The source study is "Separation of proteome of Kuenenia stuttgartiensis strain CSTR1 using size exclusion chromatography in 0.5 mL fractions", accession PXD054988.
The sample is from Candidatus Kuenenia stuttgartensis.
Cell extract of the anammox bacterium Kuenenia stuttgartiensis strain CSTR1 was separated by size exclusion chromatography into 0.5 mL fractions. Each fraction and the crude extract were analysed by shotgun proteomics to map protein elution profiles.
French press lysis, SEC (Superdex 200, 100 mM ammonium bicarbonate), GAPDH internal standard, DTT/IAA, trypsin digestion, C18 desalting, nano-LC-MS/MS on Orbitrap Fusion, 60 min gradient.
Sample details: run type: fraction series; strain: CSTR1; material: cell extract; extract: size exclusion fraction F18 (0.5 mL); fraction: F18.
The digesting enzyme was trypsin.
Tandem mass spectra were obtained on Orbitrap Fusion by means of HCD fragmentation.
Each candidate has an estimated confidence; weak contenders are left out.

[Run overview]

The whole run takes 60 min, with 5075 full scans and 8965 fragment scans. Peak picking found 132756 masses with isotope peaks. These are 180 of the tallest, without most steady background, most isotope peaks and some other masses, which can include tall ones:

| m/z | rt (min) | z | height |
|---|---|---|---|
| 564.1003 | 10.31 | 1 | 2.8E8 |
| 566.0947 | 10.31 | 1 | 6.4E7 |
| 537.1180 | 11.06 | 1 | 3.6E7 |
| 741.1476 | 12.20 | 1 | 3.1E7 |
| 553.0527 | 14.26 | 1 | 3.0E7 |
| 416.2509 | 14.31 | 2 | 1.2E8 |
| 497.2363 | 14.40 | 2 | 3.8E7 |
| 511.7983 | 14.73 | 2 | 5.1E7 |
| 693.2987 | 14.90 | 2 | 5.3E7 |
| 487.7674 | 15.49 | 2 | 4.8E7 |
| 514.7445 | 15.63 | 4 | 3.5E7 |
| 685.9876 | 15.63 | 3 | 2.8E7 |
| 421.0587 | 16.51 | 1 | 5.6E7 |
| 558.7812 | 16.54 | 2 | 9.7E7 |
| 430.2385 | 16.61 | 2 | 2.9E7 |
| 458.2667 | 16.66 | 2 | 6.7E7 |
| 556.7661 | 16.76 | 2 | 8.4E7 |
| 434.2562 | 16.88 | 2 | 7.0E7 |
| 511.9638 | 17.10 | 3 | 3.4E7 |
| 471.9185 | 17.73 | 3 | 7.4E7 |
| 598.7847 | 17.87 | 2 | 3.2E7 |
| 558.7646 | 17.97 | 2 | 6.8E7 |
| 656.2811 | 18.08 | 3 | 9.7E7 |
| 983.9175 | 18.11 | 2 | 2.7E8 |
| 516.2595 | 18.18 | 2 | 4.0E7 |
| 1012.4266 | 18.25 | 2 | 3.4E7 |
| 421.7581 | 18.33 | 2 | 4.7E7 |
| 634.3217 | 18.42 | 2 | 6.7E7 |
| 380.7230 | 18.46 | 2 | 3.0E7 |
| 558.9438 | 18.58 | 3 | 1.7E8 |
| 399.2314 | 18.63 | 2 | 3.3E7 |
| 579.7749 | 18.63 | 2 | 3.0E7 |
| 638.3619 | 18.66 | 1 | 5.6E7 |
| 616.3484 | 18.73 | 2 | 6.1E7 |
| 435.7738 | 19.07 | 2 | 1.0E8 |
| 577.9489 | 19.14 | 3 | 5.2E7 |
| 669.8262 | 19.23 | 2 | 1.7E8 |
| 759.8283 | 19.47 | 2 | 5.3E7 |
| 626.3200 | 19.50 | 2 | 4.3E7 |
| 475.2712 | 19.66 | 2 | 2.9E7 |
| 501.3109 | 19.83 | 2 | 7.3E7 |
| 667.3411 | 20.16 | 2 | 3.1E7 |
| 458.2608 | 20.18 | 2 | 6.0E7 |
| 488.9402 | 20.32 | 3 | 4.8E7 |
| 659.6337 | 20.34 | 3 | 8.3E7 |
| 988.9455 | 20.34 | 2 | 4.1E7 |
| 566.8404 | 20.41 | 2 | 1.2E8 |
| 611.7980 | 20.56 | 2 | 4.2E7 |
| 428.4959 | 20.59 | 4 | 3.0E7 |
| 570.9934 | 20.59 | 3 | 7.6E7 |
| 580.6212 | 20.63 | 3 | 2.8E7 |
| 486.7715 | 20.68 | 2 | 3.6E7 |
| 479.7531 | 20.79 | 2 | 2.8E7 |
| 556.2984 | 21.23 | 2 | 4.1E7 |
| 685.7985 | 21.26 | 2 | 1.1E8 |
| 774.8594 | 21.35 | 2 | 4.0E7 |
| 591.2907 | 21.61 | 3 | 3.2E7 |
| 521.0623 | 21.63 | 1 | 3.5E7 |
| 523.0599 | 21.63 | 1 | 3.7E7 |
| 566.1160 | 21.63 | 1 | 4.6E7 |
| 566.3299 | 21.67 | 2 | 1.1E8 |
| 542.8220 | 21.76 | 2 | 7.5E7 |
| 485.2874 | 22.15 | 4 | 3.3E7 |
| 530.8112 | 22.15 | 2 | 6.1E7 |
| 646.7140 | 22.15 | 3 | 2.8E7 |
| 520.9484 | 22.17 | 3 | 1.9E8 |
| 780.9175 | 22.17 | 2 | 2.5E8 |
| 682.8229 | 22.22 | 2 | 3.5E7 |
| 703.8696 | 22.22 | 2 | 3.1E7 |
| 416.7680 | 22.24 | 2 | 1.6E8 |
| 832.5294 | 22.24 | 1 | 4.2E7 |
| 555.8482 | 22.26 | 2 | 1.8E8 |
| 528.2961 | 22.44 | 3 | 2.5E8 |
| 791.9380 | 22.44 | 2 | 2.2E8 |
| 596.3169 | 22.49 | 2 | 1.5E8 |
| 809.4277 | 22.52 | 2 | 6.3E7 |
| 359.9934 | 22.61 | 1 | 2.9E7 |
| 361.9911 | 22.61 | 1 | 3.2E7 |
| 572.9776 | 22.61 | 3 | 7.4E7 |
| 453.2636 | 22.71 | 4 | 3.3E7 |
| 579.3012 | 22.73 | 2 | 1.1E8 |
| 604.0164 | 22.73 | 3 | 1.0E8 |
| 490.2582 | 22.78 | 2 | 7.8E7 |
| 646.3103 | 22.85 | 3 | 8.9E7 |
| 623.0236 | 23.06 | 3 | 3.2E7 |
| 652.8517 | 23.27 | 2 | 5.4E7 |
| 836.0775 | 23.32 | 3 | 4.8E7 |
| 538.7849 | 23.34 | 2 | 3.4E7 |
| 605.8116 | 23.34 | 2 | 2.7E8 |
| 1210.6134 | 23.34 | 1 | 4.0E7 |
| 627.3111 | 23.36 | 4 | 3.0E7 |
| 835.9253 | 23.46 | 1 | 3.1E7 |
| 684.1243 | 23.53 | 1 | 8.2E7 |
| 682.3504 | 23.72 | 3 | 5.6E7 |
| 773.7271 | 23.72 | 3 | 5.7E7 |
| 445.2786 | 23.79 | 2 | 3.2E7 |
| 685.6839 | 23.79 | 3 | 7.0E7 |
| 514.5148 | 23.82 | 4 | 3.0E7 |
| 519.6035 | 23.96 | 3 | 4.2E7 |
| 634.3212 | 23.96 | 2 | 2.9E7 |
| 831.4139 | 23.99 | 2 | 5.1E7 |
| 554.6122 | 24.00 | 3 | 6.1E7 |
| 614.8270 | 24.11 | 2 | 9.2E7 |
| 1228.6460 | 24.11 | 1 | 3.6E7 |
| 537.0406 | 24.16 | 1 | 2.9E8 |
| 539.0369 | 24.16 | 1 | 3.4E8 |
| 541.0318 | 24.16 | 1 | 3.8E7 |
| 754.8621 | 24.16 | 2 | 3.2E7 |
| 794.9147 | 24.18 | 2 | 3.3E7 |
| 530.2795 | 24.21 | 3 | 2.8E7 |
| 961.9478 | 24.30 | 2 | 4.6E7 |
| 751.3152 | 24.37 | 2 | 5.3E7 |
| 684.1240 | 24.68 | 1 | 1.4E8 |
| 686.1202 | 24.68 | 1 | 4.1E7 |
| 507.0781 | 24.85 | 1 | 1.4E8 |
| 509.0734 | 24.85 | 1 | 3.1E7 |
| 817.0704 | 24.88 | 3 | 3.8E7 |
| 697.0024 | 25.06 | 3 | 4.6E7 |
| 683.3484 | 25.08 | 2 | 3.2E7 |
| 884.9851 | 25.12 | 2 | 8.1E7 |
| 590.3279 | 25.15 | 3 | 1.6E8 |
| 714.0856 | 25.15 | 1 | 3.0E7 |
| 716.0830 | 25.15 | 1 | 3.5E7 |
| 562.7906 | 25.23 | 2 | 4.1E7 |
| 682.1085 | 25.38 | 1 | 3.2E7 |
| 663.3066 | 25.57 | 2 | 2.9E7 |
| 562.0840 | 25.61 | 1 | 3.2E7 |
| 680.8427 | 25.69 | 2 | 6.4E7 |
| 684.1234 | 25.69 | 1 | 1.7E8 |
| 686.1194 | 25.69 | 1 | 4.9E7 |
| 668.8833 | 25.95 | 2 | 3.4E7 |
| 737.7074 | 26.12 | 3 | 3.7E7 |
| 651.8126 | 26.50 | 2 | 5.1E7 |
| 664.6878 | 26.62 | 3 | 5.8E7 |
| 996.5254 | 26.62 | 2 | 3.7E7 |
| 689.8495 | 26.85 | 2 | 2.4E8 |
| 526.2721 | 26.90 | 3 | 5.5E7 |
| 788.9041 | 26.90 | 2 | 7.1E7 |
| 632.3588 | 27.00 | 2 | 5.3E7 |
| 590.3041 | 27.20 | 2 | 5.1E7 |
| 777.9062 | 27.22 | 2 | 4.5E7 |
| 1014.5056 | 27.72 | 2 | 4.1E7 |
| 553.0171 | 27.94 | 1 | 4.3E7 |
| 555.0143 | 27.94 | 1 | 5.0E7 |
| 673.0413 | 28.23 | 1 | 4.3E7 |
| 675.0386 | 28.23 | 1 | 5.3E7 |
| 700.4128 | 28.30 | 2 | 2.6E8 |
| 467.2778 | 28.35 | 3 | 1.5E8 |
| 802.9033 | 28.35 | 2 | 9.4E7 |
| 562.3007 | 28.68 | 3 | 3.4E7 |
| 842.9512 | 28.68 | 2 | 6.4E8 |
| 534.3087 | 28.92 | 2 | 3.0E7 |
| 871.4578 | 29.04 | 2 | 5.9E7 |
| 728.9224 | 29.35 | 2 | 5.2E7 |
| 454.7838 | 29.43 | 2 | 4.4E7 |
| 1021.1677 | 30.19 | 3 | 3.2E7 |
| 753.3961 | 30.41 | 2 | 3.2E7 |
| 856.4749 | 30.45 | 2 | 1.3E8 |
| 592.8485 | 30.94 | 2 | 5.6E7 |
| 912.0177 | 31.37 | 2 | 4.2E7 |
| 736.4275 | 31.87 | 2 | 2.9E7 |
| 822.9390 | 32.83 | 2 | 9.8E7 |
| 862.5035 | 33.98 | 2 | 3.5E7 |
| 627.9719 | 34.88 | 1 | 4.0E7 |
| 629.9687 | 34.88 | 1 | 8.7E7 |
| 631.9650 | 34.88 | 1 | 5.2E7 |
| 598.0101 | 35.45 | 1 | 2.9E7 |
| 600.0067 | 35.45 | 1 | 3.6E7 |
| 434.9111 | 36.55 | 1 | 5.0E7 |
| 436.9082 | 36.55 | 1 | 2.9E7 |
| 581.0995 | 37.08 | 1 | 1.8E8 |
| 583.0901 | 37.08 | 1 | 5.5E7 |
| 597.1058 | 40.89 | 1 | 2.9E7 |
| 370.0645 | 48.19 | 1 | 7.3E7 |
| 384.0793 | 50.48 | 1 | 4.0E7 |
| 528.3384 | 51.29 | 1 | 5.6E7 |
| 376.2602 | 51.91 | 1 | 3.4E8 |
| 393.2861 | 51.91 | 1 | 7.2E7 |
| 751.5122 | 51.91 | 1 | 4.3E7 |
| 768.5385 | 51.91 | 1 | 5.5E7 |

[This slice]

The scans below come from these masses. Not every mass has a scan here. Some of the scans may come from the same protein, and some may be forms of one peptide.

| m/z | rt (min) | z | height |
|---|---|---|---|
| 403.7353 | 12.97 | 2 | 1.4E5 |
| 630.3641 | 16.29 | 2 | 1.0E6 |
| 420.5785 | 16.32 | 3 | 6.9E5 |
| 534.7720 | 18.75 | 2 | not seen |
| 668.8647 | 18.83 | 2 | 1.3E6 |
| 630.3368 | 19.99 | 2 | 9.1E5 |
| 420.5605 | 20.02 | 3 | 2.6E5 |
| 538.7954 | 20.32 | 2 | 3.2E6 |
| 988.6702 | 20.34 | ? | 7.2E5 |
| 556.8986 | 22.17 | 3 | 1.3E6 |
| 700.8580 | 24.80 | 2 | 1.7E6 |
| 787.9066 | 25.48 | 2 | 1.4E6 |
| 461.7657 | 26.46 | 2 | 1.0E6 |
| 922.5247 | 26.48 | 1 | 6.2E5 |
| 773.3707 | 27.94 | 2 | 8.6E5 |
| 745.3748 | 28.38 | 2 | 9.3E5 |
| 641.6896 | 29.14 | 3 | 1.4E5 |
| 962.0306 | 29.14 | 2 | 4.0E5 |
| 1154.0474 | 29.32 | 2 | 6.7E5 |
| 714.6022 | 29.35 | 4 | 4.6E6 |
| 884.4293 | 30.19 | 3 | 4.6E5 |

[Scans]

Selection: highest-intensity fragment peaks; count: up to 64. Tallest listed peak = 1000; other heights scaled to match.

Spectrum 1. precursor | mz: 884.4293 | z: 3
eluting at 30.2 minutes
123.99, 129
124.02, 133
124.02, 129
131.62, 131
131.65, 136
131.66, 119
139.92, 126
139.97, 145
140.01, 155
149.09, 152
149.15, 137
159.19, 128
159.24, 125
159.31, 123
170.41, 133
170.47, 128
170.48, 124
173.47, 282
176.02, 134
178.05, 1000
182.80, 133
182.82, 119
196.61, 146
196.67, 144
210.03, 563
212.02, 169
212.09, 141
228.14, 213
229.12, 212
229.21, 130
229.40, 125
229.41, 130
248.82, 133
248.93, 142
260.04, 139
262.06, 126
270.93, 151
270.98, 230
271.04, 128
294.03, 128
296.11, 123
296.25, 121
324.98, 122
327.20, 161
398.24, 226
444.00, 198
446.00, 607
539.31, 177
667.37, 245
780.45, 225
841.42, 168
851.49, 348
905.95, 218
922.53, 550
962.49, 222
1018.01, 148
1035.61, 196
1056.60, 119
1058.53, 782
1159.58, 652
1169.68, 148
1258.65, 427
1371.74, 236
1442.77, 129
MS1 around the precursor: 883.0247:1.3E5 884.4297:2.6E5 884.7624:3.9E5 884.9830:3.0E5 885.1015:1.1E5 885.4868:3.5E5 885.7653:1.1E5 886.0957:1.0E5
Sequence: IDAGNEQLEEC[+57.0215]EDLIAALQHQVR
Confidence: 90%
Source protein: Putative MscS family protein.1 (KsCSTR_03510, A0A6G7GJD0, Kuenenia stuttgartiensis)
Marked peaks:
123.99, 129 [?]
124.02, 133 [?]
124.02, 129 [?]
131.62, 131 [?]
131.65, 136 [?]
131.66, 119 [?]
139.92, 126 [?]
139.97, 145 [?]
140.01, 155 [?]
149.09, 152 [?]
149.15, 137 [?]
159.19, 128 [?]
159.24, 125 [?]
159.31, 123 [?]
170.41, 133 [?]
170.47, 128 [?]
170.48, 124 [?]
173.47, 282 [?]
176.02, 134 [?]
178.05, 1000 [?]
182.80, 133 [?]
182.82, 119 [?]
196.61, 146 [?]
196.67, 144 [?]
210.03, 563 [?]
212.02, 169 [?]
212.09, 141 [?]
228.14, 213 [?]
229.12, 212 [b2]
229.21, 130 [?]
229.40, 125 [?]
229.41, 130 [?]
248.82, 133 [?]
248.93, 142 [?]
260.04, 139 [?]
262.06, 126 [?]
270.93, 151 [?]
270.98, 230 [?]
271.04, 128 [?]
294.03, 128 [?]
296.11, 123 [?]
296.25, 121 [?]
324.98, 122 [?]
327.20, 161 [?]
398.24, 226 [?]
444.00, 198 [?]
446.00, 607 [?]
539.31, 177 [y4]
667.37, 245 [y5]
780.45, 225 [y6]
841.42, 168 [y14²⁺]
851.49, 348 [y7]
905.95, 218 [y15²⁺]
922.53, 550 [y8]
962.49, 222 [y16²⁺]
1018.01, 148 [y17-NH3²⁺]
1035.61, 196 [y9]
1056.60, 119 [?]
1058.53, 782 [?]
1159.58, 652 [?]
1169.68, 148 [?]
1258.65, 427 [?]
1371.74, 236 [?]
1442.77, 129 [?]

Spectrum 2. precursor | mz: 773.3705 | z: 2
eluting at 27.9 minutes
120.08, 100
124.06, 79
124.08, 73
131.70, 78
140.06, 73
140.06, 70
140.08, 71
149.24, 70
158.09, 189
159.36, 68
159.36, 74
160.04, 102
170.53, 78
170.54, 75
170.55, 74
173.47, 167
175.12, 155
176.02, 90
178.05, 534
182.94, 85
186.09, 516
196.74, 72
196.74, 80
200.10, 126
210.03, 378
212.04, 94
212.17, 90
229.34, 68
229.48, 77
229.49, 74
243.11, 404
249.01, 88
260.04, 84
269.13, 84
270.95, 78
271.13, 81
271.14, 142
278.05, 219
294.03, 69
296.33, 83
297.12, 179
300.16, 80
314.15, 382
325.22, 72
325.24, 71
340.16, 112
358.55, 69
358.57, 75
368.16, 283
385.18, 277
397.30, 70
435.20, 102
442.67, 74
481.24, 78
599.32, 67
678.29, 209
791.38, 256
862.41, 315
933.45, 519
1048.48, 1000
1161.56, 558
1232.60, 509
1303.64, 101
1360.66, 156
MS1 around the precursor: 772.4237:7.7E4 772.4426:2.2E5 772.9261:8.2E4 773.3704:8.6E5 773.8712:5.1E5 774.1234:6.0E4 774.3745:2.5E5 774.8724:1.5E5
Sequence: NAGAAIDAALNEMER
Confidence: 99%
Source protein: FAD:protein FMN transferase (apbE, Q1Q6M7, Kuenenia stuttgartiensis)
Marked peaks:
120.08, 100 [?]
124.06, 79 [?]
124.08, 73 [?]
131.70, 78 [?]
140.06, 73 [?]
140.06, 70 [?]
140.08, 71 [?]
149.24, 70 [?]
158.09, 189 [a2]
159.36, 68 [?]
159.36, 74 [?]
160.04, 102 [?]
170.53, 78 [?]
170.54, 75 [?]
170.55, 74 [?]
173.47, 167 [?]
175.12, 155 [y1]
176.02, 90 [?]
178.05, 534 [?]
182.94, 85 [?]
186.09, 516 [b2]
196.74, 72 [?]
196.74, 80 [?]
200.10, 126 [internal-AGA]
210.03, 378 [?]
212.04, 94 [?]
212.17, 90 [?]
229.34, 68 [?]
229.48, 77 [?]
229.49, 74 [?]
243.11, 404 [b3]
249.01, 88 [?]
260.04, 84 [?]
269.13, 84 [?]
270.95, 78 [?]
271.13, 81 [?]
271.14, 142 [internal-AGAA]
278.05, 219 [?]
294.03, 69 [?]
296.33, 83 [?]
297.12, 179 [b4-NH3]
300.16, 80 [internal-AID]
314.15, 382 [b4]
325.22, 72 [?]
325.24, 71 [?]
340.16, 112 [?]
358.55, 69 [?]
358.57, 75 [?]
368.16, 283 [b5-NH3]
385.18, 277 [b5]
397.30, 70 [?]
435.20, 102 [y3]
442.67, 74 [?]
481.24, 78 [b6-NH3]
599.32, 67 [?]
678.29, 209 [y5]
791.38, 256 [y6]
862.41, 315 [y7]
933.45, 519 [y8]
1048.48, 1000 [y9]
1161.56, 558 [y10]
1232.60, 509 [y11]
1303.64, 101 [y12]
1360.66, 156 [y13]

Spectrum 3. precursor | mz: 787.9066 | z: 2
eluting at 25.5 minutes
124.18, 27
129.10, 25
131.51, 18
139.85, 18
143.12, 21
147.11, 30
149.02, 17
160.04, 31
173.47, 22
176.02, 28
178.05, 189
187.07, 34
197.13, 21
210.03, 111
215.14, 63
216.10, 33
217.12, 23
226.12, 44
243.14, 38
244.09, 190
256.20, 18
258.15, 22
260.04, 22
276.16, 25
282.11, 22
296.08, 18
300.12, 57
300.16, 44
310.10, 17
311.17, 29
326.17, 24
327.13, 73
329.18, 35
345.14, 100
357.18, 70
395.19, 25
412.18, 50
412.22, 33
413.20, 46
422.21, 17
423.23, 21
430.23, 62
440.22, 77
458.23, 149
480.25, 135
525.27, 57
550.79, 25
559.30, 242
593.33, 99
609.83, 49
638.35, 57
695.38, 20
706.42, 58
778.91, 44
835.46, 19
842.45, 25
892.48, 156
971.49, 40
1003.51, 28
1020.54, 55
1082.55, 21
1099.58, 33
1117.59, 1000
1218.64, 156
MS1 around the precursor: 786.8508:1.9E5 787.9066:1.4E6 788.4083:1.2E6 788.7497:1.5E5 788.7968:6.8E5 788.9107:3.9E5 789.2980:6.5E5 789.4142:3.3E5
Sequence: GGELTPQGEIIGFEK
Confidence: 99%
Source protein: HicB-like antitoxin of toxin-antitoxin system domain-containing protein (KsCSTR_16300, Q1Q1U0, Kuenenia stuttgartiensis)
Marked peaks:
124.18, 27 [?]
129.10, 25 [y1-H2O]
131.51, 18 [?]
139.85, 18 [?]
143.12, 21 [?]
147.11, 30 [y1]
149.02, 17 [?]
160.04, 31 [?]
173.47, 22 [?]
176.02, 28 [?]
178.05, 189 [?]
187.07, 34 [internal-GE]
197.13, 21 [internal-LT-H2O]
210.03, 111 [?]
215.14, 63 [internal-LT]
216.10, 33 [a3]
217.12, 23 [?]
226.12, 44 [internal-PQ]
243.14, 38 [internal-EL]
244.09, 190 [b3]
256.20, 18 [?]
258.15, 22 [y2-H2O]
260.04, 22 [?]
276.16, 25 [y2]
282.11, 22 [?]
296.08, 18 [?]
300.12, 57 [?]
300.16, 44 [internal-GEL]
310.10, 17 [?]
311.17, 29 [?]
326.17, 24 [?]
327.13, 73 [?]
329.18, 35 [a4]
345.14, 100 [?]
357.18, 70 [b4]
395.19, 25 [?]
412.18, 50 [internal-PQGE]
412.22, 33 [?]
413.20, 46 [?]
422.21, 17 [?]
423.23, 21 [y3]
430.23, 62 [a5]
440.22, 77 [b5-H2O]
458.23, 149 [b5]
480.25, 135 [y4]
525.27, 57 [internal-PQGEI]
550.79, 25 [y10-NH3²⁺]
559.30, 242 [y10²⁺]
593.33, 99 [y5]
609.83, 49 [y11²⁺]
638.35, 57 [internal-PQGEII]
695.38, 20 [?]
706.42, 58 [y6]
778.91, 44 [prec-H2O²⁺]
835.46, 19 [y7]
842.45, 25 [?]
892.48, 156 [y8]
971.49, 40 [?]
1003.51, 28 [y9-NH3]
1020.54, 55 [y9]
1082.55, 21 [?]
1099.58, 33 [y10-H2O]
1117.59, 1000 [y10]
1218.64, 156 [y11]

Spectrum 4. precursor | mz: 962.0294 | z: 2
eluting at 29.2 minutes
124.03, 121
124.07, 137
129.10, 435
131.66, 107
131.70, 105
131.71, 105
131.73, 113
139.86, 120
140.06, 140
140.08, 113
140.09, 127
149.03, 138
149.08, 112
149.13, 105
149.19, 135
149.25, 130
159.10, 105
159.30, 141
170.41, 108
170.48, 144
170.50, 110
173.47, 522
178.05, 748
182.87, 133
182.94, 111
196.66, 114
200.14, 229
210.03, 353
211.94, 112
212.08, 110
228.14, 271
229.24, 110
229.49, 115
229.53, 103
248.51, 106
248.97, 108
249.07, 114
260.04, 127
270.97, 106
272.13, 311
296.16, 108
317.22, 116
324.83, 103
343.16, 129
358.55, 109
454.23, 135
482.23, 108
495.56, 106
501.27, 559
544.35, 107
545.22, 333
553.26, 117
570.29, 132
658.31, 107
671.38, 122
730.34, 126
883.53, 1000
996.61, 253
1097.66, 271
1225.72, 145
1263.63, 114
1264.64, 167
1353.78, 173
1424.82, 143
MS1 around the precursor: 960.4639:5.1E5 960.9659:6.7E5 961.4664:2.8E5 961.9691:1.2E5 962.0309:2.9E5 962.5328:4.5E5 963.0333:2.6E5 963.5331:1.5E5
Sequence: DGVLNAQQTLPIENIAVK
Confidence: 99%
Source protein: alanine transaminase (aspC_1, A0A2C9CEX5, Kuenenia stuttgartiensis)
Marked peaks:
124.03, 121 [?]
124.07, 137 [?]
129.10, 435 [y1-H2O]
131.66, 107 [?]
131.70, 105 [?]
131.71, 105 [?]
131.73, 113 [?]
139.86, 120 [?]
140.06, 140 [?]
140.08, 113 [?]
140.09, 127 [?]
149.03, 138 [?]
149.08, 112 [?]
149.13, 105 [?]
149.19, 135 [?]
149.25, 130 [?]
159.10, 105 [?]
159.30, 141 [?]
170.41, 108 [?]
170.48, 144 [?]
170.50, 110 [?]
173.47, 522 [?]
178.05, 748 [?]
182.87, 133 [?]
182.94, 111 [?]
196.66, 114 [?]
200.14, 229 [?]
210.03, 353 [?]
211.94, 112 [?]
212.08, 110 [?]
228.14, 271 [?]
229.24, 110 [?]
229.49, 115 [?]
229.53, 103 [?]
248.51, 106 [?]
248.97, 108 [?]
249.07, 114 [?]
260.04, 127 [?]
270.97, 106 [?]
272.13, 311 [b3]
296.16, 108 [?]
317.22, 116 [y3]
324.83, 103 [?]
343.16, 129 [?]
358.55, 109 [?]
454.23, 135 [internal-PIEN]
482.23, 108 [b5-NH3]
495.56, 106 [?]
501.27, 559 [?]
544.35, 107 [y5]
545.22, 333 [?]
553.26, 117 [b6-NH3]
570.29, 132 [b6]
658.31, 107 [?]
671.38, 122 [?]
730.34, 126 [?]
883.53, 1000 [y8]
996.61, 253 [y9]
1097.66, 271 [y10]
1225.72, 145 [y11]
1263.63, 114 [?]
1264.64, 167 [?]
1353.78, 173 [y12]
1424.82, 143 [y13]

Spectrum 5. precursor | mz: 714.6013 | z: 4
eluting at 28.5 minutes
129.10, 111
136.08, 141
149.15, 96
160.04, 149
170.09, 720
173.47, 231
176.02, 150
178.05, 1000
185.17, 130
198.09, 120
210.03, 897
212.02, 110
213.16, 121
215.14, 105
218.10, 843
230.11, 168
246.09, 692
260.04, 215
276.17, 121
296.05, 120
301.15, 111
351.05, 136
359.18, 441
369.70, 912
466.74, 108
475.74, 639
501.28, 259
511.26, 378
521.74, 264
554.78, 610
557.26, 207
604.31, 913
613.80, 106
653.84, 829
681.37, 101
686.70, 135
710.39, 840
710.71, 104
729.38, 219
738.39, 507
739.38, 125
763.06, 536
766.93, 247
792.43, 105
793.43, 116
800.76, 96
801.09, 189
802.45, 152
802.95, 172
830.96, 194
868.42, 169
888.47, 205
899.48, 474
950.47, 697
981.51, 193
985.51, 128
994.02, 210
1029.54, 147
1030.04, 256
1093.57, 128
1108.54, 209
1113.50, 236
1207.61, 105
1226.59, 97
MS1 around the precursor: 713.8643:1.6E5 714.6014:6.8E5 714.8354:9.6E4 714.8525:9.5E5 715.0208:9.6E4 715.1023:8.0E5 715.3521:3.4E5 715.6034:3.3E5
Sequence: none found

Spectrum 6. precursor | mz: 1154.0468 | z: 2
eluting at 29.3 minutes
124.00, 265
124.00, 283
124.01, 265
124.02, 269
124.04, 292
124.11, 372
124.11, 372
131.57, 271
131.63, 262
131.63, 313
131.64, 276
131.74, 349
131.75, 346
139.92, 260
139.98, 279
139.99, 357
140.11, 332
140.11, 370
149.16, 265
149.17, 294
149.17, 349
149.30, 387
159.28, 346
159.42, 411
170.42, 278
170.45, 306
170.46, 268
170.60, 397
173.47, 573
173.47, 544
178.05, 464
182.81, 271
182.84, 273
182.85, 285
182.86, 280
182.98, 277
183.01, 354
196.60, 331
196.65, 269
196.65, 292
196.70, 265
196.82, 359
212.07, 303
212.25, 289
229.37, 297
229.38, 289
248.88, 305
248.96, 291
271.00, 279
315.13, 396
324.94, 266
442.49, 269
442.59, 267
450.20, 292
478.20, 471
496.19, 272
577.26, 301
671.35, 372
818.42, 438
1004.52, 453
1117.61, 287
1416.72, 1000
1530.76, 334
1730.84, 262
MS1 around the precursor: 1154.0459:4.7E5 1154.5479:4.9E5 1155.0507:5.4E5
Sequence: AENYVAENPSDLSVFGLDNPR
Confidence: 90%
Source protein: DUF4340 domain-containing protein (KsCSTR_20450, Q1Q2S8, Kuenenia stuttgartiensis)
Marked peaks:
124.00, 265 [?]
124.00, 283 [?]
124.01, 265 [?]
124.02, 269 [?]
124.04, 292 [?]
124.11, 372 [?]
124.11, 372 [?]
131.57, 271 [?]
131.63, 262 [?]
131.63, 313 [?]
131.64, 276 [?]
131.74, 349 [?]
131.75, 346 [?]
139.92, 260 [?]
139.98, 279 [?]
139.99, 357 [?]
140.11, 332 [?]
140.11, 370 [?]
149.16, 265 [?]
149.17, 294 [?]
149.17, 349 [?]
149.30, 387 [?]
159.28, 346 [?]
159.42, 411 [?]
170.42, 278 [?]
170.45, 306 [?]
170.46, 268 [?]
170.60, 397 [?]
173.47, 573 [?]
173.47, 544 [?]
178.05, 464 [?]
182.81, 271 [?]
182.84, 273 [?]
182.85, 285 [?]
182.86, 280 [?]
182.98, 277 [?]
183.01, 354 [?]
196.60, 331 [?]
196.65, 269 [?]
196.65, 292 [?]
196.70, 265 [?]
196.82, 359 [?]
212.07, 303 [?]
212.25, 289 [?]
229.37, 297 [?]
229.38, 289 [?]
248.88, 305 [?]
248.96, 291 [?]
271.00, 279 [?]
315.13, 396 [b3]
324.94, 266 [?]
442.49, 269 [?]
442.59, 267 [?]
450.20, 292 [a4]
478.20, 471 [b4]
496.19, 272 [?]
577.26, 301 [b5]
671.35, 372 [y6]
818.42, 438 [y7]
1004.52, 453 [y9]
1117.61, 287 [y10]
1416.72, 1000 [y13]
1530.76, 334 [y14]
1730.84, 262 [y16]

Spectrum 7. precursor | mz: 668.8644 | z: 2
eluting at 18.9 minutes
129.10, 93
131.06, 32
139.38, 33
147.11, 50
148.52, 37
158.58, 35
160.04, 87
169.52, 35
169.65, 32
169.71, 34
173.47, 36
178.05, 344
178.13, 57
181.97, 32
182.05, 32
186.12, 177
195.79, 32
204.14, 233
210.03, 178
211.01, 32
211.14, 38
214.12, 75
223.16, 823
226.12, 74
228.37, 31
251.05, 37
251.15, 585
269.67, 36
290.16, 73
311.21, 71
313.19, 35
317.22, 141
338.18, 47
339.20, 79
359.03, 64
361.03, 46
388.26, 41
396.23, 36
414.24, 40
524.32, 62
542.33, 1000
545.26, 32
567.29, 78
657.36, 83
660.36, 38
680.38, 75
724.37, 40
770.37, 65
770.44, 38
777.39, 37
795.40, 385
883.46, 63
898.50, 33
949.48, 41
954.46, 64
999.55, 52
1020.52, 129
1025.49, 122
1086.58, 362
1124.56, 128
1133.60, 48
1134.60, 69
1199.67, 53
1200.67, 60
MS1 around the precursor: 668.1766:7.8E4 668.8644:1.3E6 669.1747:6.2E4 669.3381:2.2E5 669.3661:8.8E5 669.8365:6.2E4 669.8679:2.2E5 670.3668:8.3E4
Sequence: HISTQIDPGAIGK
Confidence: 99%
Source protein: FAD:protein FMN transferase (apbE, Q1Q6M7, Kuenenia stuttgartiensis)
Marked peaks:
129.10, 93 [y1-H2O]
131.06, 32 [?]
139.38, 33 [?]
147.11, 50 [y1]
148.52, 37 [?]
158.58, 35 [?]
160.04, 87 [?]
169.52, 35 [?]
169.65, 32 [?]
169.71, 34 [?]
173.47, 36 [?]
178.05, 344 [?]
178.13, 57 [?]
181.97, 32 [?]
182.05, 32 [?]
186.12, 177 [y2-H2O]
195.79, 32 [?]
204.14, 233 [y2]
210.03, 178 [?]
211.01, 32 [?]
211.14, 38 [?]
214.12, 75 [?]
223.16, 823 [a2]
226.12, 74 [internal-PGA]
228.37, 31 [?]
251.05, 37 [?]
251.15, 585 [b2]
269.67, 36 [?]
290.16, 73 [?]
311.21, 71 [?]
313.19, 35 [?]
317.22, 141 [y3]
338.18, 47 [b3]
339.20, 79 [internal-PGAI]
359.03, 64 [?]
361.03, 46 [?]
388.26, 41 [y4]
396.23, 36 [internal-PGAIG]
414.24, 40 [?]
524.32, 62 [?]
542.33, 1000 [y6]
545.26, 32 [?]
567.29, 78 [b5]
657.36, 83 [y7]
660.36, 38 [?]
680.38, 75 [b6]
724.37, 40 [?]
770.37, 65 [?]
770.44, 38 [y8]
777.39, 37 [b7-H2O]
795.40, 385 [b7]
883.46, 63 [?]
898.50, 33 [y9]
949.48, 41 [b9]
954.46, 64 [?]
999.55, 52 [y10]
1020.52, 129 [b10]
1025.49, 122 [?]
1086.58, 362 [y11]
1124.56, 128 [?]
1133.60, 48 [b11]
1134.60, 69 [?]
1199.67, 53 [y12]
1200.67, 60 [y12 13C]

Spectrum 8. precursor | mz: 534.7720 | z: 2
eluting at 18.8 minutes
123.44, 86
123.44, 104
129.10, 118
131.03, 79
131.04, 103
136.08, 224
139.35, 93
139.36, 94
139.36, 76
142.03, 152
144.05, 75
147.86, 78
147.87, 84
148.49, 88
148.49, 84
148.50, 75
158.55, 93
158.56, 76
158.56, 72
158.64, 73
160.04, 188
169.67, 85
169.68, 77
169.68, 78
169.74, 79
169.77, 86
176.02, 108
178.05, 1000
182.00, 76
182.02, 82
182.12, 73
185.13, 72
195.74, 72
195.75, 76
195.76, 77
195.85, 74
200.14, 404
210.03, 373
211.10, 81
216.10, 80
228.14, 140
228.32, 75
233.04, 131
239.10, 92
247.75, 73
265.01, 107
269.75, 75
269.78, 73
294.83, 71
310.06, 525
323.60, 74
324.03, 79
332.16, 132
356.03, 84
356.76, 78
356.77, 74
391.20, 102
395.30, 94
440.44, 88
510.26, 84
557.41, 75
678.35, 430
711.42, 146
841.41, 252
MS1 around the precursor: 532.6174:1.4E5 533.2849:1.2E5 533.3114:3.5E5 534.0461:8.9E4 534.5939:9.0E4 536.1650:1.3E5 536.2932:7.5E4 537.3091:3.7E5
Sequence: NLYPAYAEK
Confidence: 90%
Source protein: Abortive infection protein-like C-terminal domain-containing protein (KsCSTR_08560, A0A6G7GL30, Kuenenia stuttgartiensis)
Marked peaks:
123.44, 86 [?]
123.44, 104 [?]
129.10, 118 [y1-H2O]
131.03, 79 [?]
131.04, 103 [?]
136.08, 224 [Y immonium]
139.35, 93 [?]
139.36, 94 [?]
139.36, 76 [?]
142.03, 152 [?]
144.05, 75 [?]
147.86, 78 [?]
147.87, 84 [?]
148.49, 88 [?]
148.49, 84 [?]
148.50, 75 [?]
158.55, 93 [?]
158.56, 76 [?]
158.56, 72 [?]
158.64, 73 [?]
160.04, 188 [?]
169.67, 85 [?]
169.68, 77 [?]
169.68, 78 [?]
169.74, 79 [?]
169.77, 86 [?]
176.02, 108 [?]
178.05, 1000 [?]
182.00, 76 [?]
182.02, 82 [?]
182.12, 73 [?]
185.13, 72 [?]
195.74, 72 [?]
195.75, 76 [?]
195.76, 77 [?]
195.85, 74 [?]
200.14, 404 [a2]
210.03, 373 [?]
211.10, 81 [?]
216.10, 80 [?]
228.14, 140 [b2]
228.32, 75 [?]
233.04, 131 [?]
239.10, 92 [?]
247.75, 73 [?]
265.01, 107 [?]
269.75, 75 [?]
269.78, 73 [?]
294.83, 71 [?]
310.06, 525 [?]
323.60, 74 [?]
324.03, 79 [?]
332.16, 132 [?]
356.03, 84 [?]
356.76, 78 [?]
356.77, 74 [?]
391.20, 102 [b3]
395.30, 94 [?]
440.44, 88 [?]
510.26, 84 [y4]
557.41, 75 [?]
678.35, 430 [y6]
711.42, 146 [?]
841.41, 252 [y7]

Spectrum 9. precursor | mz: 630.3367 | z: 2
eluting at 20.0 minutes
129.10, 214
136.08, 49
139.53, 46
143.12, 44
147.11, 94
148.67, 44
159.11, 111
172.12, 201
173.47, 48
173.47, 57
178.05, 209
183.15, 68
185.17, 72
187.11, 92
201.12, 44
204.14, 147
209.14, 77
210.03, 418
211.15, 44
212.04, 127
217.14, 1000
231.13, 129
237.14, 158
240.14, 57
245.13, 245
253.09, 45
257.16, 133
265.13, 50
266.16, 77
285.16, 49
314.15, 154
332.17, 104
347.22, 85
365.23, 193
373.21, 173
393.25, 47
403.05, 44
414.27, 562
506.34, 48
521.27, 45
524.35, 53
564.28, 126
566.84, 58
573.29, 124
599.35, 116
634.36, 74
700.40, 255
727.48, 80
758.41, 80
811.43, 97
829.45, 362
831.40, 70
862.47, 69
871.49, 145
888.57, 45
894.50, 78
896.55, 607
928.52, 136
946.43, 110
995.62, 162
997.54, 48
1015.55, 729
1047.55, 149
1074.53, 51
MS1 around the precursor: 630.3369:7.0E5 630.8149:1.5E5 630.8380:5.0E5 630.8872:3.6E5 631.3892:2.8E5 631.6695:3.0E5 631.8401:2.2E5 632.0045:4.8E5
Sequence: MISVETGQPIGK
Confidence: 99%
Source protein: ATP-dependent Clp protease proteolytic subunit (clp, Q1PYX1, Kuenenia stuttgartiensis)
Marked peaks:
129.10, 214 [y1-H2O]
136.08, 49 [?]
139.53, 46 [?]
143.12, 44 [?]
147.11, 94 [y1]
148.67, 44 [?]
159.11, 111 [?]
172.12, 201 [?]
173.47, 48 [?]
173.47, 57 [?]
178.05, 209 [?]
183.15, 68 [internal-PI-CO]
185.17, 72 [?]
187.11, 92 [y2-NH3]
201.12, 44 [internal-IS]
204.14, 147 [y2]
209.14, 77 [?]
210.03, 418 [?]
211.15, 44 [internal-PI]
212.04, 127 [?]
217.14, 1000 [a2]
231.13, 129 [?]
237.14, 158 [?]
240.14, 57 [?]
245.13, 245 [b2]
253.09, 45 [?]
257.16, 133 [?]
265.13, 50 [?]
266.16, 77 [?]
285.16, 49 [?]
314.15, 154 [b3-H2O]
332.17, 104 [b3]
347.22, 85 [?]
365.23, 193 [?]
373.21, 173 [?]
393.25, 47 [?]
403.05, 44 [?]
414.27, 562 [y4]
506.34, 48 [?]
521.27, 45 [?]
524.35, 53 [?]
564.28, 126 [?]
566.84, 58 [?]
573.29, 124 [?]
599.35, 116 [y6]
634.36, 74 [?]
700.40, 255 [y7]
727.48, 80 [?]
758.41, 80 [?]
811.43, 97 [y8-H2O]
829.45, 362 [y8]
831.40, 70 [?]
862.47, 69 [?]
871.49, 145 [?]
888.57, 45 [?]
894.50, 78 [?]
896.55, 607 [?]
928.52, 136 [y9]
946.43, 110 [?]
995.62, 162 [?]
997.54, 48 [y10-H2O]
1015.55, 729 [y10]
1047.55, 149 [?]
1074.53, 51 [?]
Another precursor seems to contribute: KHVPVITLPEK/2 at m/z 630.89, with 266.16 b2, 365.23 b3, 373.21 y3, 888.57 b8, 896.55 y8, 995.62 y9

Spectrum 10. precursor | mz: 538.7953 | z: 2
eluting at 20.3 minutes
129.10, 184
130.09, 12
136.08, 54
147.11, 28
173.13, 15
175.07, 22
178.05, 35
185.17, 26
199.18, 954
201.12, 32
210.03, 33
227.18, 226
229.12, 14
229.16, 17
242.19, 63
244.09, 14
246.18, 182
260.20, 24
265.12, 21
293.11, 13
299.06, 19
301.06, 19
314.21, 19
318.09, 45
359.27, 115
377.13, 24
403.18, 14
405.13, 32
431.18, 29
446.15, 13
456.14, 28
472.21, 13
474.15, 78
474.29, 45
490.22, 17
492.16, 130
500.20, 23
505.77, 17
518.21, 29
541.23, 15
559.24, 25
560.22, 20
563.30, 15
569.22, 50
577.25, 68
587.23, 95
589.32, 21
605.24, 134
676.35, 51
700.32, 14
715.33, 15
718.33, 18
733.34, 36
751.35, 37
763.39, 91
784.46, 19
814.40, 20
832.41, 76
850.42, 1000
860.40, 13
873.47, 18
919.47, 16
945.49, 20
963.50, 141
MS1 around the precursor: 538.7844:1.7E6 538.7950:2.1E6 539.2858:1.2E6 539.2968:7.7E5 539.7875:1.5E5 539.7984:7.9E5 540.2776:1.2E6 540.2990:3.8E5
Sequence: IISSSDDLKV
Confidence: 99%
Source protein: ATP-dependent Clp protease proteolytic subunit (clp, Q1PYX1, Kuenenia stuttgartiensis)
Marked peaks:
129.10, 184 [?]
130.09, 12 [?]
136.08, 54 [?]
147.11, 28 [?]
173.13, 15 [internal-IS-CO]
175.07, 22 [internal-SS]
178.05, 35 [?]
185.17, 26 [?]
199.18, 954 [a2]
201.12, 32 [internal-IS]
210.03, 33 [?]
227.18, 226 [b2]
229.12, 14 [internal-DL]
229.16, 17 [y2-NH3]
242.19, 63 [internal-LK]
244.09, 14 [?]
246.18, 182 [y2]
260.20, 24 [?]
265.12, 21 [?]
293.11, 13 [?]
299.06, 19 [?]
301.06, 19 [?]
314.21, 19 [b3]
318.09, 45 [internal-SDD]
359.27, 115 [y3]
377.13, 24 [internal-SSSD]
403.18, 14 [?]
405.13, 32 [internal-SSDD]
431.18, 29 [internal-SDDL]
446.15, 13 [?]
456.14, 28 [?]
472.21, 13 [?]
474.15, 78 [?]
474.29, 45 [y4]
490.22, 17 [?]
492.16, 130 [?]
500.20, 23 [?]
505.77, 17 [?]
518.21, 29 [?]
541.23, 15 [?]
559.24, 25 [?]
560.22, 20 [?]
563.30, 15 [?]
569.22, 50 [?]
577.25, 68 [?]
587.23, 95 [?]
589.32, 21 [y5]
605.24, 134 [?]
676.35, 51 [y6]
700.32, 14 [b7-H2O]
715.33, 15 [?]
718.33, 18 [b7]
733.34, 36 [?]
751.35, 37 [?]
763.39, 91 [y7]
784.46, 19 [?]
814.40, 20 [?]
832.41, 76 [y8-H2O]
850.42, 1000 [y8]
860.40, 13 [?]
873.47, 18 [?]
919.47, 16 [?]
945.49, 20 [y9-H2O]
963.50, 141 [y9]

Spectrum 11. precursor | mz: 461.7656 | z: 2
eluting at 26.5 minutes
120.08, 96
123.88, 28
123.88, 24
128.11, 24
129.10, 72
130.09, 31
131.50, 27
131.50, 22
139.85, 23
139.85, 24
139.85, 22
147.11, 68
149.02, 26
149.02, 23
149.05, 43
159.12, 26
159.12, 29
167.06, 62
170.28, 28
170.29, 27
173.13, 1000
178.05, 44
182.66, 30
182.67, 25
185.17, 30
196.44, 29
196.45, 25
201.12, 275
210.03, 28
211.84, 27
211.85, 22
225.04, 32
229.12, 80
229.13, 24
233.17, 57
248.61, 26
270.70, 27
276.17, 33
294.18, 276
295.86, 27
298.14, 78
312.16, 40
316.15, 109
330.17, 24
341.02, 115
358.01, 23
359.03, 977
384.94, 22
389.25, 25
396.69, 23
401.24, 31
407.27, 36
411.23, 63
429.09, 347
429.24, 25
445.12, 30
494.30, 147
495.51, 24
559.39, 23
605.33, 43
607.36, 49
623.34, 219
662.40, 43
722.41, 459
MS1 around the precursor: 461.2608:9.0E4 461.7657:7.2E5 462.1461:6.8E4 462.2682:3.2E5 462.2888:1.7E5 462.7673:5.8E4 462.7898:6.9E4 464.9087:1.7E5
Sequence: SLVESIFK
Confidence: 99%
Source protein: Abortive infection protein-like C-terminal domain-containing protein (KsCSTR_08560, A0A6G7GL30, Kuenenia stuttgartiensis)
Marked peaks:
120.08, 96 [F immonium]
123.88, 28 [?]
123.88, 24 [?]
128.11, 24 [?]
129.10, 72 [y1-H2O]
130.09, 31 [y1-NH3]
131.50, 27 [?]
131.50, 22 [?]
139.85, 23 [?]
139.85, 24 [?]
139.85, 22 [?]
147.11, 68 [y1]
149.02, 26 [?]
149.02, 23 [?]
149.05, 43 [?]
159.12, 26 [?]
159.12, 29 [?]
167.06, 62 [?]
170.28, 28 [?]
170.29, 27 [?]
173.13, 1000 [a2]
178.05, 44 [?]
182.66, 30 [?]
182.67, 25 [?]
185.17, 30 [?]
196.44, 29 [?]
196.45, 25 [?]
201.12, 275 [b2]
210.03, 28 [?]
211.84, 27 [?]
211.85, 22 [?]
225.04, 32 [?]
229.12, 80 [internal-VE]
229.13, 24 [?]
233.17, 57 [?]
248.61, 26 [?]
270.70, 27 [?]
276.17, 33 [y2-H2O]
294.18, 276 [y2]
295.86, 27 [?]
298.14, 78 [internal-VES-H2O]
312.16, 40 [internal-ESI-H2O]
316.15, 109 [internal-VES]
330.17, 24 [internal-ESI]
341.02, 115 [?]
358.01, 23 [?]
359.03, 977 [?]
384.94, 22 [?]
389.25, 25 [?]
396.69, 23 [?]
401.24, 31 [a4]
407.27, 36 [y3]
411.23, 63 [b4-H2O]
429.09, 347 [?]
429.24, 25 [b4]
445.12, 30 [?]
494.30, 147 [y4]
495.51, 24 [?]
559.39, 23 [?]
605.33, 43 [y5-H2O]
607.36, 49 [?]
623.34, 219 [y5]
662.40, 43 [?]
722.41, 459 [y6]

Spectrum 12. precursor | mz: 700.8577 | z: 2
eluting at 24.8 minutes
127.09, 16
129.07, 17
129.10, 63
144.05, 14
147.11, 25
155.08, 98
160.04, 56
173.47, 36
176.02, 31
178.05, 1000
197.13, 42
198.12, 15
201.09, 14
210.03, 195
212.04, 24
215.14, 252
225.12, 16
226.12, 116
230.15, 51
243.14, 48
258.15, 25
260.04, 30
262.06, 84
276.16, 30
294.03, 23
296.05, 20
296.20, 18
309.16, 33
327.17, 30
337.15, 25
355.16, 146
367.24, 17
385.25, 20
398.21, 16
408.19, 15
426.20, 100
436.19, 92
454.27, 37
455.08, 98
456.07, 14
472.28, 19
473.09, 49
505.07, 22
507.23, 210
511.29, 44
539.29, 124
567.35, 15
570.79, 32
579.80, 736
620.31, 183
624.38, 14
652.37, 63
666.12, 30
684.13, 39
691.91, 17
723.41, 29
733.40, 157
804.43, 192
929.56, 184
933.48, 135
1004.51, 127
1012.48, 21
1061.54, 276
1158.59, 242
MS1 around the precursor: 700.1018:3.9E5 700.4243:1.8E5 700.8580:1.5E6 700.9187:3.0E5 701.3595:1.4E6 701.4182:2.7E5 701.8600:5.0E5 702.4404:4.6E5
Sequence: EIPGAEALIAC[+57.0215]EK
Confidence: 99%
Source protein: FAD:protein FMN transferase (apbE, Q1Q6M7, Kuenenia stuttgartiensis)
Marked peaks:
127.09, 16 [internal-PG-CO]
129.07, 17 [internal-GA]
129.10, 63 [y1-H2O]
144.05, 14 [?]
147.11, 25 [y1]
155.08, 98 [internal-PG]
160.04, 56 [?]
173.47, 36 [?]
176.02, 31 [?]
178.05, 1000 [?]
197.13, 42 [?]
198.12, 15 [?]
201.09, 14 [internal-AE]
210.03, 195 [?]
212.04, 24 [?]
215.14, 252 [a2]
225.12, 16 [b2-H2O]
226.12, 116 [internal-PGA]
230.15, 51 [?]
243.14, 48 [b2]
258.15, 25 [y2-H2O]
260.04, 30 [?]
262.06, 84 [?]
276.16, 30 [y2]
294.03, 23 [?]
296.05, 20 [?]
296.20, 18 [?]
309.16, 33 [?]
327.17, 30 [?]
337.15, 25 [?]
355.16, 146 [internal-PGAE]
367.24, 17 [?]
385.25, 20 [?]
398.21, 16 [?]
408.19, 15 [?]
426.20, 100 [internal-PGAEA]
436.19, 92 [y3]
454.27, 37 [?]
455.08, 98 [?]
456.07, 14 [?]
472.28, 19 [?]
473.09, 49 [?]
505.07, 22 [?]
507.23, 210 [y4]
511.29, 44 [?]
539.29, 124 [internal-PGAEAL]
567.35, 15 [?]
570.79, 32 [y11-H2O²⁺]
579.80, 736 [y11²⁺]
620.31, 183 [y5]
624.38, 14 [?]
652.37, 63 [?]
666.12, 30 [?]
684.13, 39 [?]
691.91, 17 [?]
723.41, 29 [?]
733.40, 157 [y6]
804.43, 192 [y7]
929.56, 184 [?]
933.48, 135 [y8]
1004.51, 127 [y9]
1012.48, 21 [?]
1061.54, 276 [y10]
1158.59, 242 [y11]

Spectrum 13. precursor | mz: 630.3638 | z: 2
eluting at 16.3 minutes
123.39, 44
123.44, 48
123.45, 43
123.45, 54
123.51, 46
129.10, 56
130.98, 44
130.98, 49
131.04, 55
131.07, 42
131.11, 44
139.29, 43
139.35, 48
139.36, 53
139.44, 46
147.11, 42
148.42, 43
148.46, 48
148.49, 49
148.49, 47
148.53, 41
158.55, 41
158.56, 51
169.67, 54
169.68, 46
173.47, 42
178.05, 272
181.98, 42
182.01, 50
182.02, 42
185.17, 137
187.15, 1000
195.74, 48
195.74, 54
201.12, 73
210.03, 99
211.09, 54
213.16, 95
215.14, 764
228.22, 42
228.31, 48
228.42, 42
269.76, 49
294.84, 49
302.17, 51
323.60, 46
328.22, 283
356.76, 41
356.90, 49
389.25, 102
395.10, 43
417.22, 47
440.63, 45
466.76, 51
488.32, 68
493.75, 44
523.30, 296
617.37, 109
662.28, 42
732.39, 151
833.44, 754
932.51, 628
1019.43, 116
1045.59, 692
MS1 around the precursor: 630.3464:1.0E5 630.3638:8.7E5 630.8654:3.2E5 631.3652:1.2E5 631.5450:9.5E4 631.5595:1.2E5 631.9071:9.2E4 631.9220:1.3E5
Sequence: TIIVTDEVNKK
Confidence: 99%
Source protein: ATP-dependent Clp protease proteolytic subunit (clp, Q1PYX1, Kuenenia stuttgartiensis)
Marked peaks:
123.39, 44 [?]
123.44, 48 [?]
123.45, 43 [?]
123.45, 54 [?]
123.51, 46 [?]
129.10, 56 [y1-H2O]
130.98, 44 [?]
130.98, 49 [?]
131.04, 55 [?]
131.07, 42 [?]
131.11, 44 [?]
139.29, 43 [?]
139.35, 48 [?]
139.36, 53 [?]
139.44, 46 [?]
147.11, 42 [y1]
148.42, 43 [?]
148.46, 48 [?]
148.49, 49 [?]
148.49, 47 [?]
148.53, 41 [?]
158.55, 41 [?]
158.56, 51 [?]
169.67, 54 [?]
169.68, 46 [?]
173.47, 42 [?]
178.05, 272 [?]
181.98, 42 [?]
182.01, 50 [?]
182.02, 42 [?]
185.17, 137 [internal-IV-CO]
187.15, 1000 [a2]
195.74, 48 [?]
195.74, 54 [?]
201.12, 73 [internal-VT]
210.03, 99 [?]
211.09, 54 [?]
213.16, 95 [internal-IV]
215.14, 764 [b2]
228.22, 42 [?]
228.31, 48 [?]
228.42, 42 [?]
269.76, 49 [?]
294.84, 49 [?]
302.17, 51 [?]
323.60, 46 [?]
328.22, 283 [b3]
356.76, 41 [?]
356.90, 49 [?]
389.25, 102 [y3]
395.10, 43 [?]
417.22, 47 [y7²⁺]
440.63, 45 [?]
466.76, 51 [y8²⁺]
488.32, 68 [y4]
493.75, 44 [?]
523.30, 296 [y9²⁺]
617.37, 109 [y5]
662.28, 42 [?]
732.39, 151 [y6]
833.44, 754 [y7]
932.51, 628 [y8]
1019.43, 116 [?]
1045.59, 692 [y9]

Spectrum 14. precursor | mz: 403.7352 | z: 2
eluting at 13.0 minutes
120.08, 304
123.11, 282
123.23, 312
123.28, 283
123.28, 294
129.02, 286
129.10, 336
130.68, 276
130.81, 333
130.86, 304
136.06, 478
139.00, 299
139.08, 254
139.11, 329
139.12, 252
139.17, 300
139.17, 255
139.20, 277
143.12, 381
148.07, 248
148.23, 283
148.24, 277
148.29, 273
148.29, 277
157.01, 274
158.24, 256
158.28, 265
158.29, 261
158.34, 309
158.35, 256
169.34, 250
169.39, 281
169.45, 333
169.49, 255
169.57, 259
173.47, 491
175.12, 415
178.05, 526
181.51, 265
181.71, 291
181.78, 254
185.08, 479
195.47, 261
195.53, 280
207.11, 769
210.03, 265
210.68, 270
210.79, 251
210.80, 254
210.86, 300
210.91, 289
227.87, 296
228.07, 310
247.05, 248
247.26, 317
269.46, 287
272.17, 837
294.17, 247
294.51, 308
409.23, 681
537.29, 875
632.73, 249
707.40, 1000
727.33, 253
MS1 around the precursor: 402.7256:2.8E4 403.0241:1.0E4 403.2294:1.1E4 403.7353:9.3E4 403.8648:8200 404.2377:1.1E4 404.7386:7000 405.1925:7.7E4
Sequence: VGIQHPR
Confidence: 95%
Source protein: FAD:protein FMN transferase (apbE, Q1Q6M7, Kuenenia stuttgartiensis)
Marked peaks:
120.08, 304 [?]
123.11, 282 [?]
123.23, 312 [?]
123.28, 283 [?]
123.28, 294 [?]
129.02, 286 [?]
129.10, 336 [a2]
130.68, 276 [?]
130.81, 333 [?]
130.86, 304 [?]
136.06, 478 [?]
139.00, 299 [?]
139.08, 254 [?]
139.11, 329 [?]
139.12, 252 [?]
139.17, 300 [?]
139.17, 255 [?]
139.20, 277 [?]
143.12, 381 [?]
148.07, 248 [?]
148.23, 283 [?]
148.24, 277 [?]
148.29, 273 [?]
148.29, 277 [?]
157.01, 274 [?]
158.24, 256 [?]
158.28, 265 [?]
158.29, 261 [?]
158.34, 309 [?]
158.35, 256 [?]
169.34, 250 [?]
169.39, 281 [?]
169.45, 333 [?]
169.49, 255 [?]
169.57, 259 [?]
173.47, 491 [?]
175.12, 415 [y1]
178.05, 526 [?]
181.51, 265 [?]
181.71, 291 [?]
181.78, 254 [?]
185.08, 479 [?]
195.47, 261 [?]
195.53, 280 [?]
207.11, 769 [?]
210.03, 265 [?]
210.68, 270 [?]
210.79, 251 [?]
210.80, 254 [?]
210.86, 300 [?]
210.91, 289 [?]
227.87, 296 [?]
228.07, 310 [?]
247.05, 248 [?]
247.26, 317 [?]
269.46, 287 [?]
272.17, 837 [y2]
294.17, 247 [?]
294.51, 308 [?]
409.23, 681 [y3]
537.29, 875 [y4]
632.73, 249 [?]
707.40, 1000 [y6]
727.33, 253 [?]

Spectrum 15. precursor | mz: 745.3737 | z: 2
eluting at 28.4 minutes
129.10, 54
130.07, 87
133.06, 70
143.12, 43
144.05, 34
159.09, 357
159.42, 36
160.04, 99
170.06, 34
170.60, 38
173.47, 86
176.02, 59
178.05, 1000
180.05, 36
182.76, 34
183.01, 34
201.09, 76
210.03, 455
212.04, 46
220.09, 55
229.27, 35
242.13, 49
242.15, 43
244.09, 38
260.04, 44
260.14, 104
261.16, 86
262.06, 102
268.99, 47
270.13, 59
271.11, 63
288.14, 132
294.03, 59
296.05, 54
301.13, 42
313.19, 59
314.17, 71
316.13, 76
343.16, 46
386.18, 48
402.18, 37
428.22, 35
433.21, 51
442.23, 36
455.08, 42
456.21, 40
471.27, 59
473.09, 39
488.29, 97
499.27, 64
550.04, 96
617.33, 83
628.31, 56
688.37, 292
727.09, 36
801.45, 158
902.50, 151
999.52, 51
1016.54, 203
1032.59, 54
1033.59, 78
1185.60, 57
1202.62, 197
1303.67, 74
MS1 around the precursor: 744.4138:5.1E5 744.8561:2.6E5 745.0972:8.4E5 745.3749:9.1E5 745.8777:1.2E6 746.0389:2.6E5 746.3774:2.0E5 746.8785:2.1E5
Sequence: WTWNTIAENINK
Confidence: 99%
Source protein: alanine transaminase (aspC_1, A0A2C9CEX5, Kuenenia stuttgartiensis)
Marked peaks:
129.10, 54 [y1-H2O]
130.07, 87 [?]
133.06, 70 [?]
143.12, 43 [?]
144.05, 34 [?]
159.09, 357 [W immonium]
159.42, 36 [?]
160.04, 99 [?]
170.06, 34 [?]
170.60, 38 [?]
173.47, 86 [?]
176.02, 59 [?]
178.05, 1000 [?]
180.05, 36 [?]
182.76, 34 [?]
183.01, 34 [?]
201.09, 76 [?]
210.03, 455 [?]
212.04, 46 [?]
220.09, 55 [?]
229.27, 35 [?]
242.13, 49 [?]
242.15, 43 [?]
244.09, 38 [?]
260.04, 44 [?]
260.14, 104 [a2]
261.16, 86 [y2]
262.06, 102 [?]
268.99, 47 [?]
270.13, 59 [b2-H2O]
271.11, 63 [?]
288.14, 132 [b2]
294.03, 59 [?]
296.05, 54 [?]
301.13, 42 [?]
313.19, 59 [?]
314.17, 71 [internal-IAE]
316.13, 76 [?]
343.16, 46 [?]
386.18, 48 [?]
402.18, 37 [internal-TWN]
428.22, 35 [internal-IAEN]
433.21, 51 [?]
442.23, 36 [?]
455.08, 42 [?]
456.21, 40 [b3-H2O]
471.27, 59 [?]
473.09, 39 [?]
488.29, 97 [y4]
499.27, 64 [?]
550.04, 96 [?]
617.33, 83 [y5]
628.31, 56 [?]
688.37, 292 [y6]
727.09, 36 [?]
801.45, 158 [y7]
902.50, 151 [y8]
999.52, 51 [y9-NH3]
1016.54, 203 [y9]
1032.59, 54 [?]
1033.59, 78 [?]
1185.60, 57 [y10-NH3]
1202.62, 197 [y10]
1303.67, 74 [y11]

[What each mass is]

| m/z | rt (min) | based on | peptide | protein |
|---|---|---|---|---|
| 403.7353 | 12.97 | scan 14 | VGIQHPR | apbE |
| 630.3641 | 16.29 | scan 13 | TIIVTDEVNKK | clp |
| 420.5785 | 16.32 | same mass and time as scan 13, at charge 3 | TIIVTDEVNKK | clp |
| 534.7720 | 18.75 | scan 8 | NLYPAYAEK | Abortive infection protein-like C-terminal domain-containing protein (A0A6G7GL30) |
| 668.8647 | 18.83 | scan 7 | HISTQIDPGAIGK | apbE |
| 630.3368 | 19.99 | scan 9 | MISVETGQPIGK | clp |
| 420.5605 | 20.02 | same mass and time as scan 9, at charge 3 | MISVETGQPIGK | clp |
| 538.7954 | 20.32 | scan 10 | IISSSDDLKV | clp |
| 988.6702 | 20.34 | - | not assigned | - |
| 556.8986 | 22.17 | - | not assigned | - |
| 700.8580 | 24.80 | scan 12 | EIPGAEALIAC[+57.0215]EK | apbE |
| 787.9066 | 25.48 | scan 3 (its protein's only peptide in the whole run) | GGELTPQGEIIGFEK | HicB-like antitoxin of toxin-antitoxin system domain-containing protein (Q1Q1U0) (rests on one peptide) |
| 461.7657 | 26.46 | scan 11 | SLVESIFK | Abortive infection protein-like C-terminal domain-containing protein (A0A6G7GL30) |
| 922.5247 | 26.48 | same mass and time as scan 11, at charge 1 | SLVESIFK | Abortive infection protein-like C-terminal domain-containing protein (A0A6G7GL30) |
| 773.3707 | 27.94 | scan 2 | NAGAAIDAALNEMER | apbE |
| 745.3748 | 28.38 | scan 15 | WTWNTIAENINK | alanine transaminase (A0A2C9CEX5) |
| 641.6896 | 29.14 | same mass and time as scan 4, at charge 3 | DGVLNAQQTLPIENIAVK | alanine transaminase (A0A2C9CEX5) |
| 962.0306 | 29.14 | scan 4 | DGVLNAQQTLPIENIAVK | alanine transaminase (A0A2C9CEX5) |
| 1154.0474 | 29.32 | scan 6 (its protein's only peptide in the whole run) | AENYVAENPSDLSVFGLDNPR | DUF4340 domain-containing protein (Q1Q2S8) (rests on one peptide) |
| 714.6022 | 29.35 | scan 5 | not assigned | - |
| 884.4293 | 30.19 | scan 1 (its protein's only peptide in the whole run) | IDAGNEQLEEC[+57.0215]EDLIAALQHQVR | Putative MscS family protein.1 (A0A6G7GJD0) (rests on one peptide) |

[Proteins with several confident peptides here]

- Scans 2, 7, 12 and 14: 4 peptides of FAD:protein FMN transferase (apbE, Q1Q6M7, Kuenenia stuttgartiensis). These scans cover residues 275-289, 395-407, 448-454 and 536-548 of its 583 residues.
- Scans 4 and 15: 2 peptides of alanine transaminase (aspC_1, A0A2C9CEX5, Kuenenia stuttgartiensis). These scans cover residues 345-362 and 417-428 of its 434 residues.
- Scans 8 and 11: 2 peptides of Abortive infection protein-like C-terminal domain-containing protein (KsCSTR_08560, A0A6G7GL30, Kuenenia stuttgartiensis). These scans cover residues 41-48 and 147-155 of its 296 residues.
- Scans 9, 10 and 13: 3 peptides of ATP-dependent Clp protease proteolytic subunit (clp, Q1PYX1, Kuenenia stuttgartiensis). These scans cover residues 40-50, 163-174 and 199-208 of its 208 residues.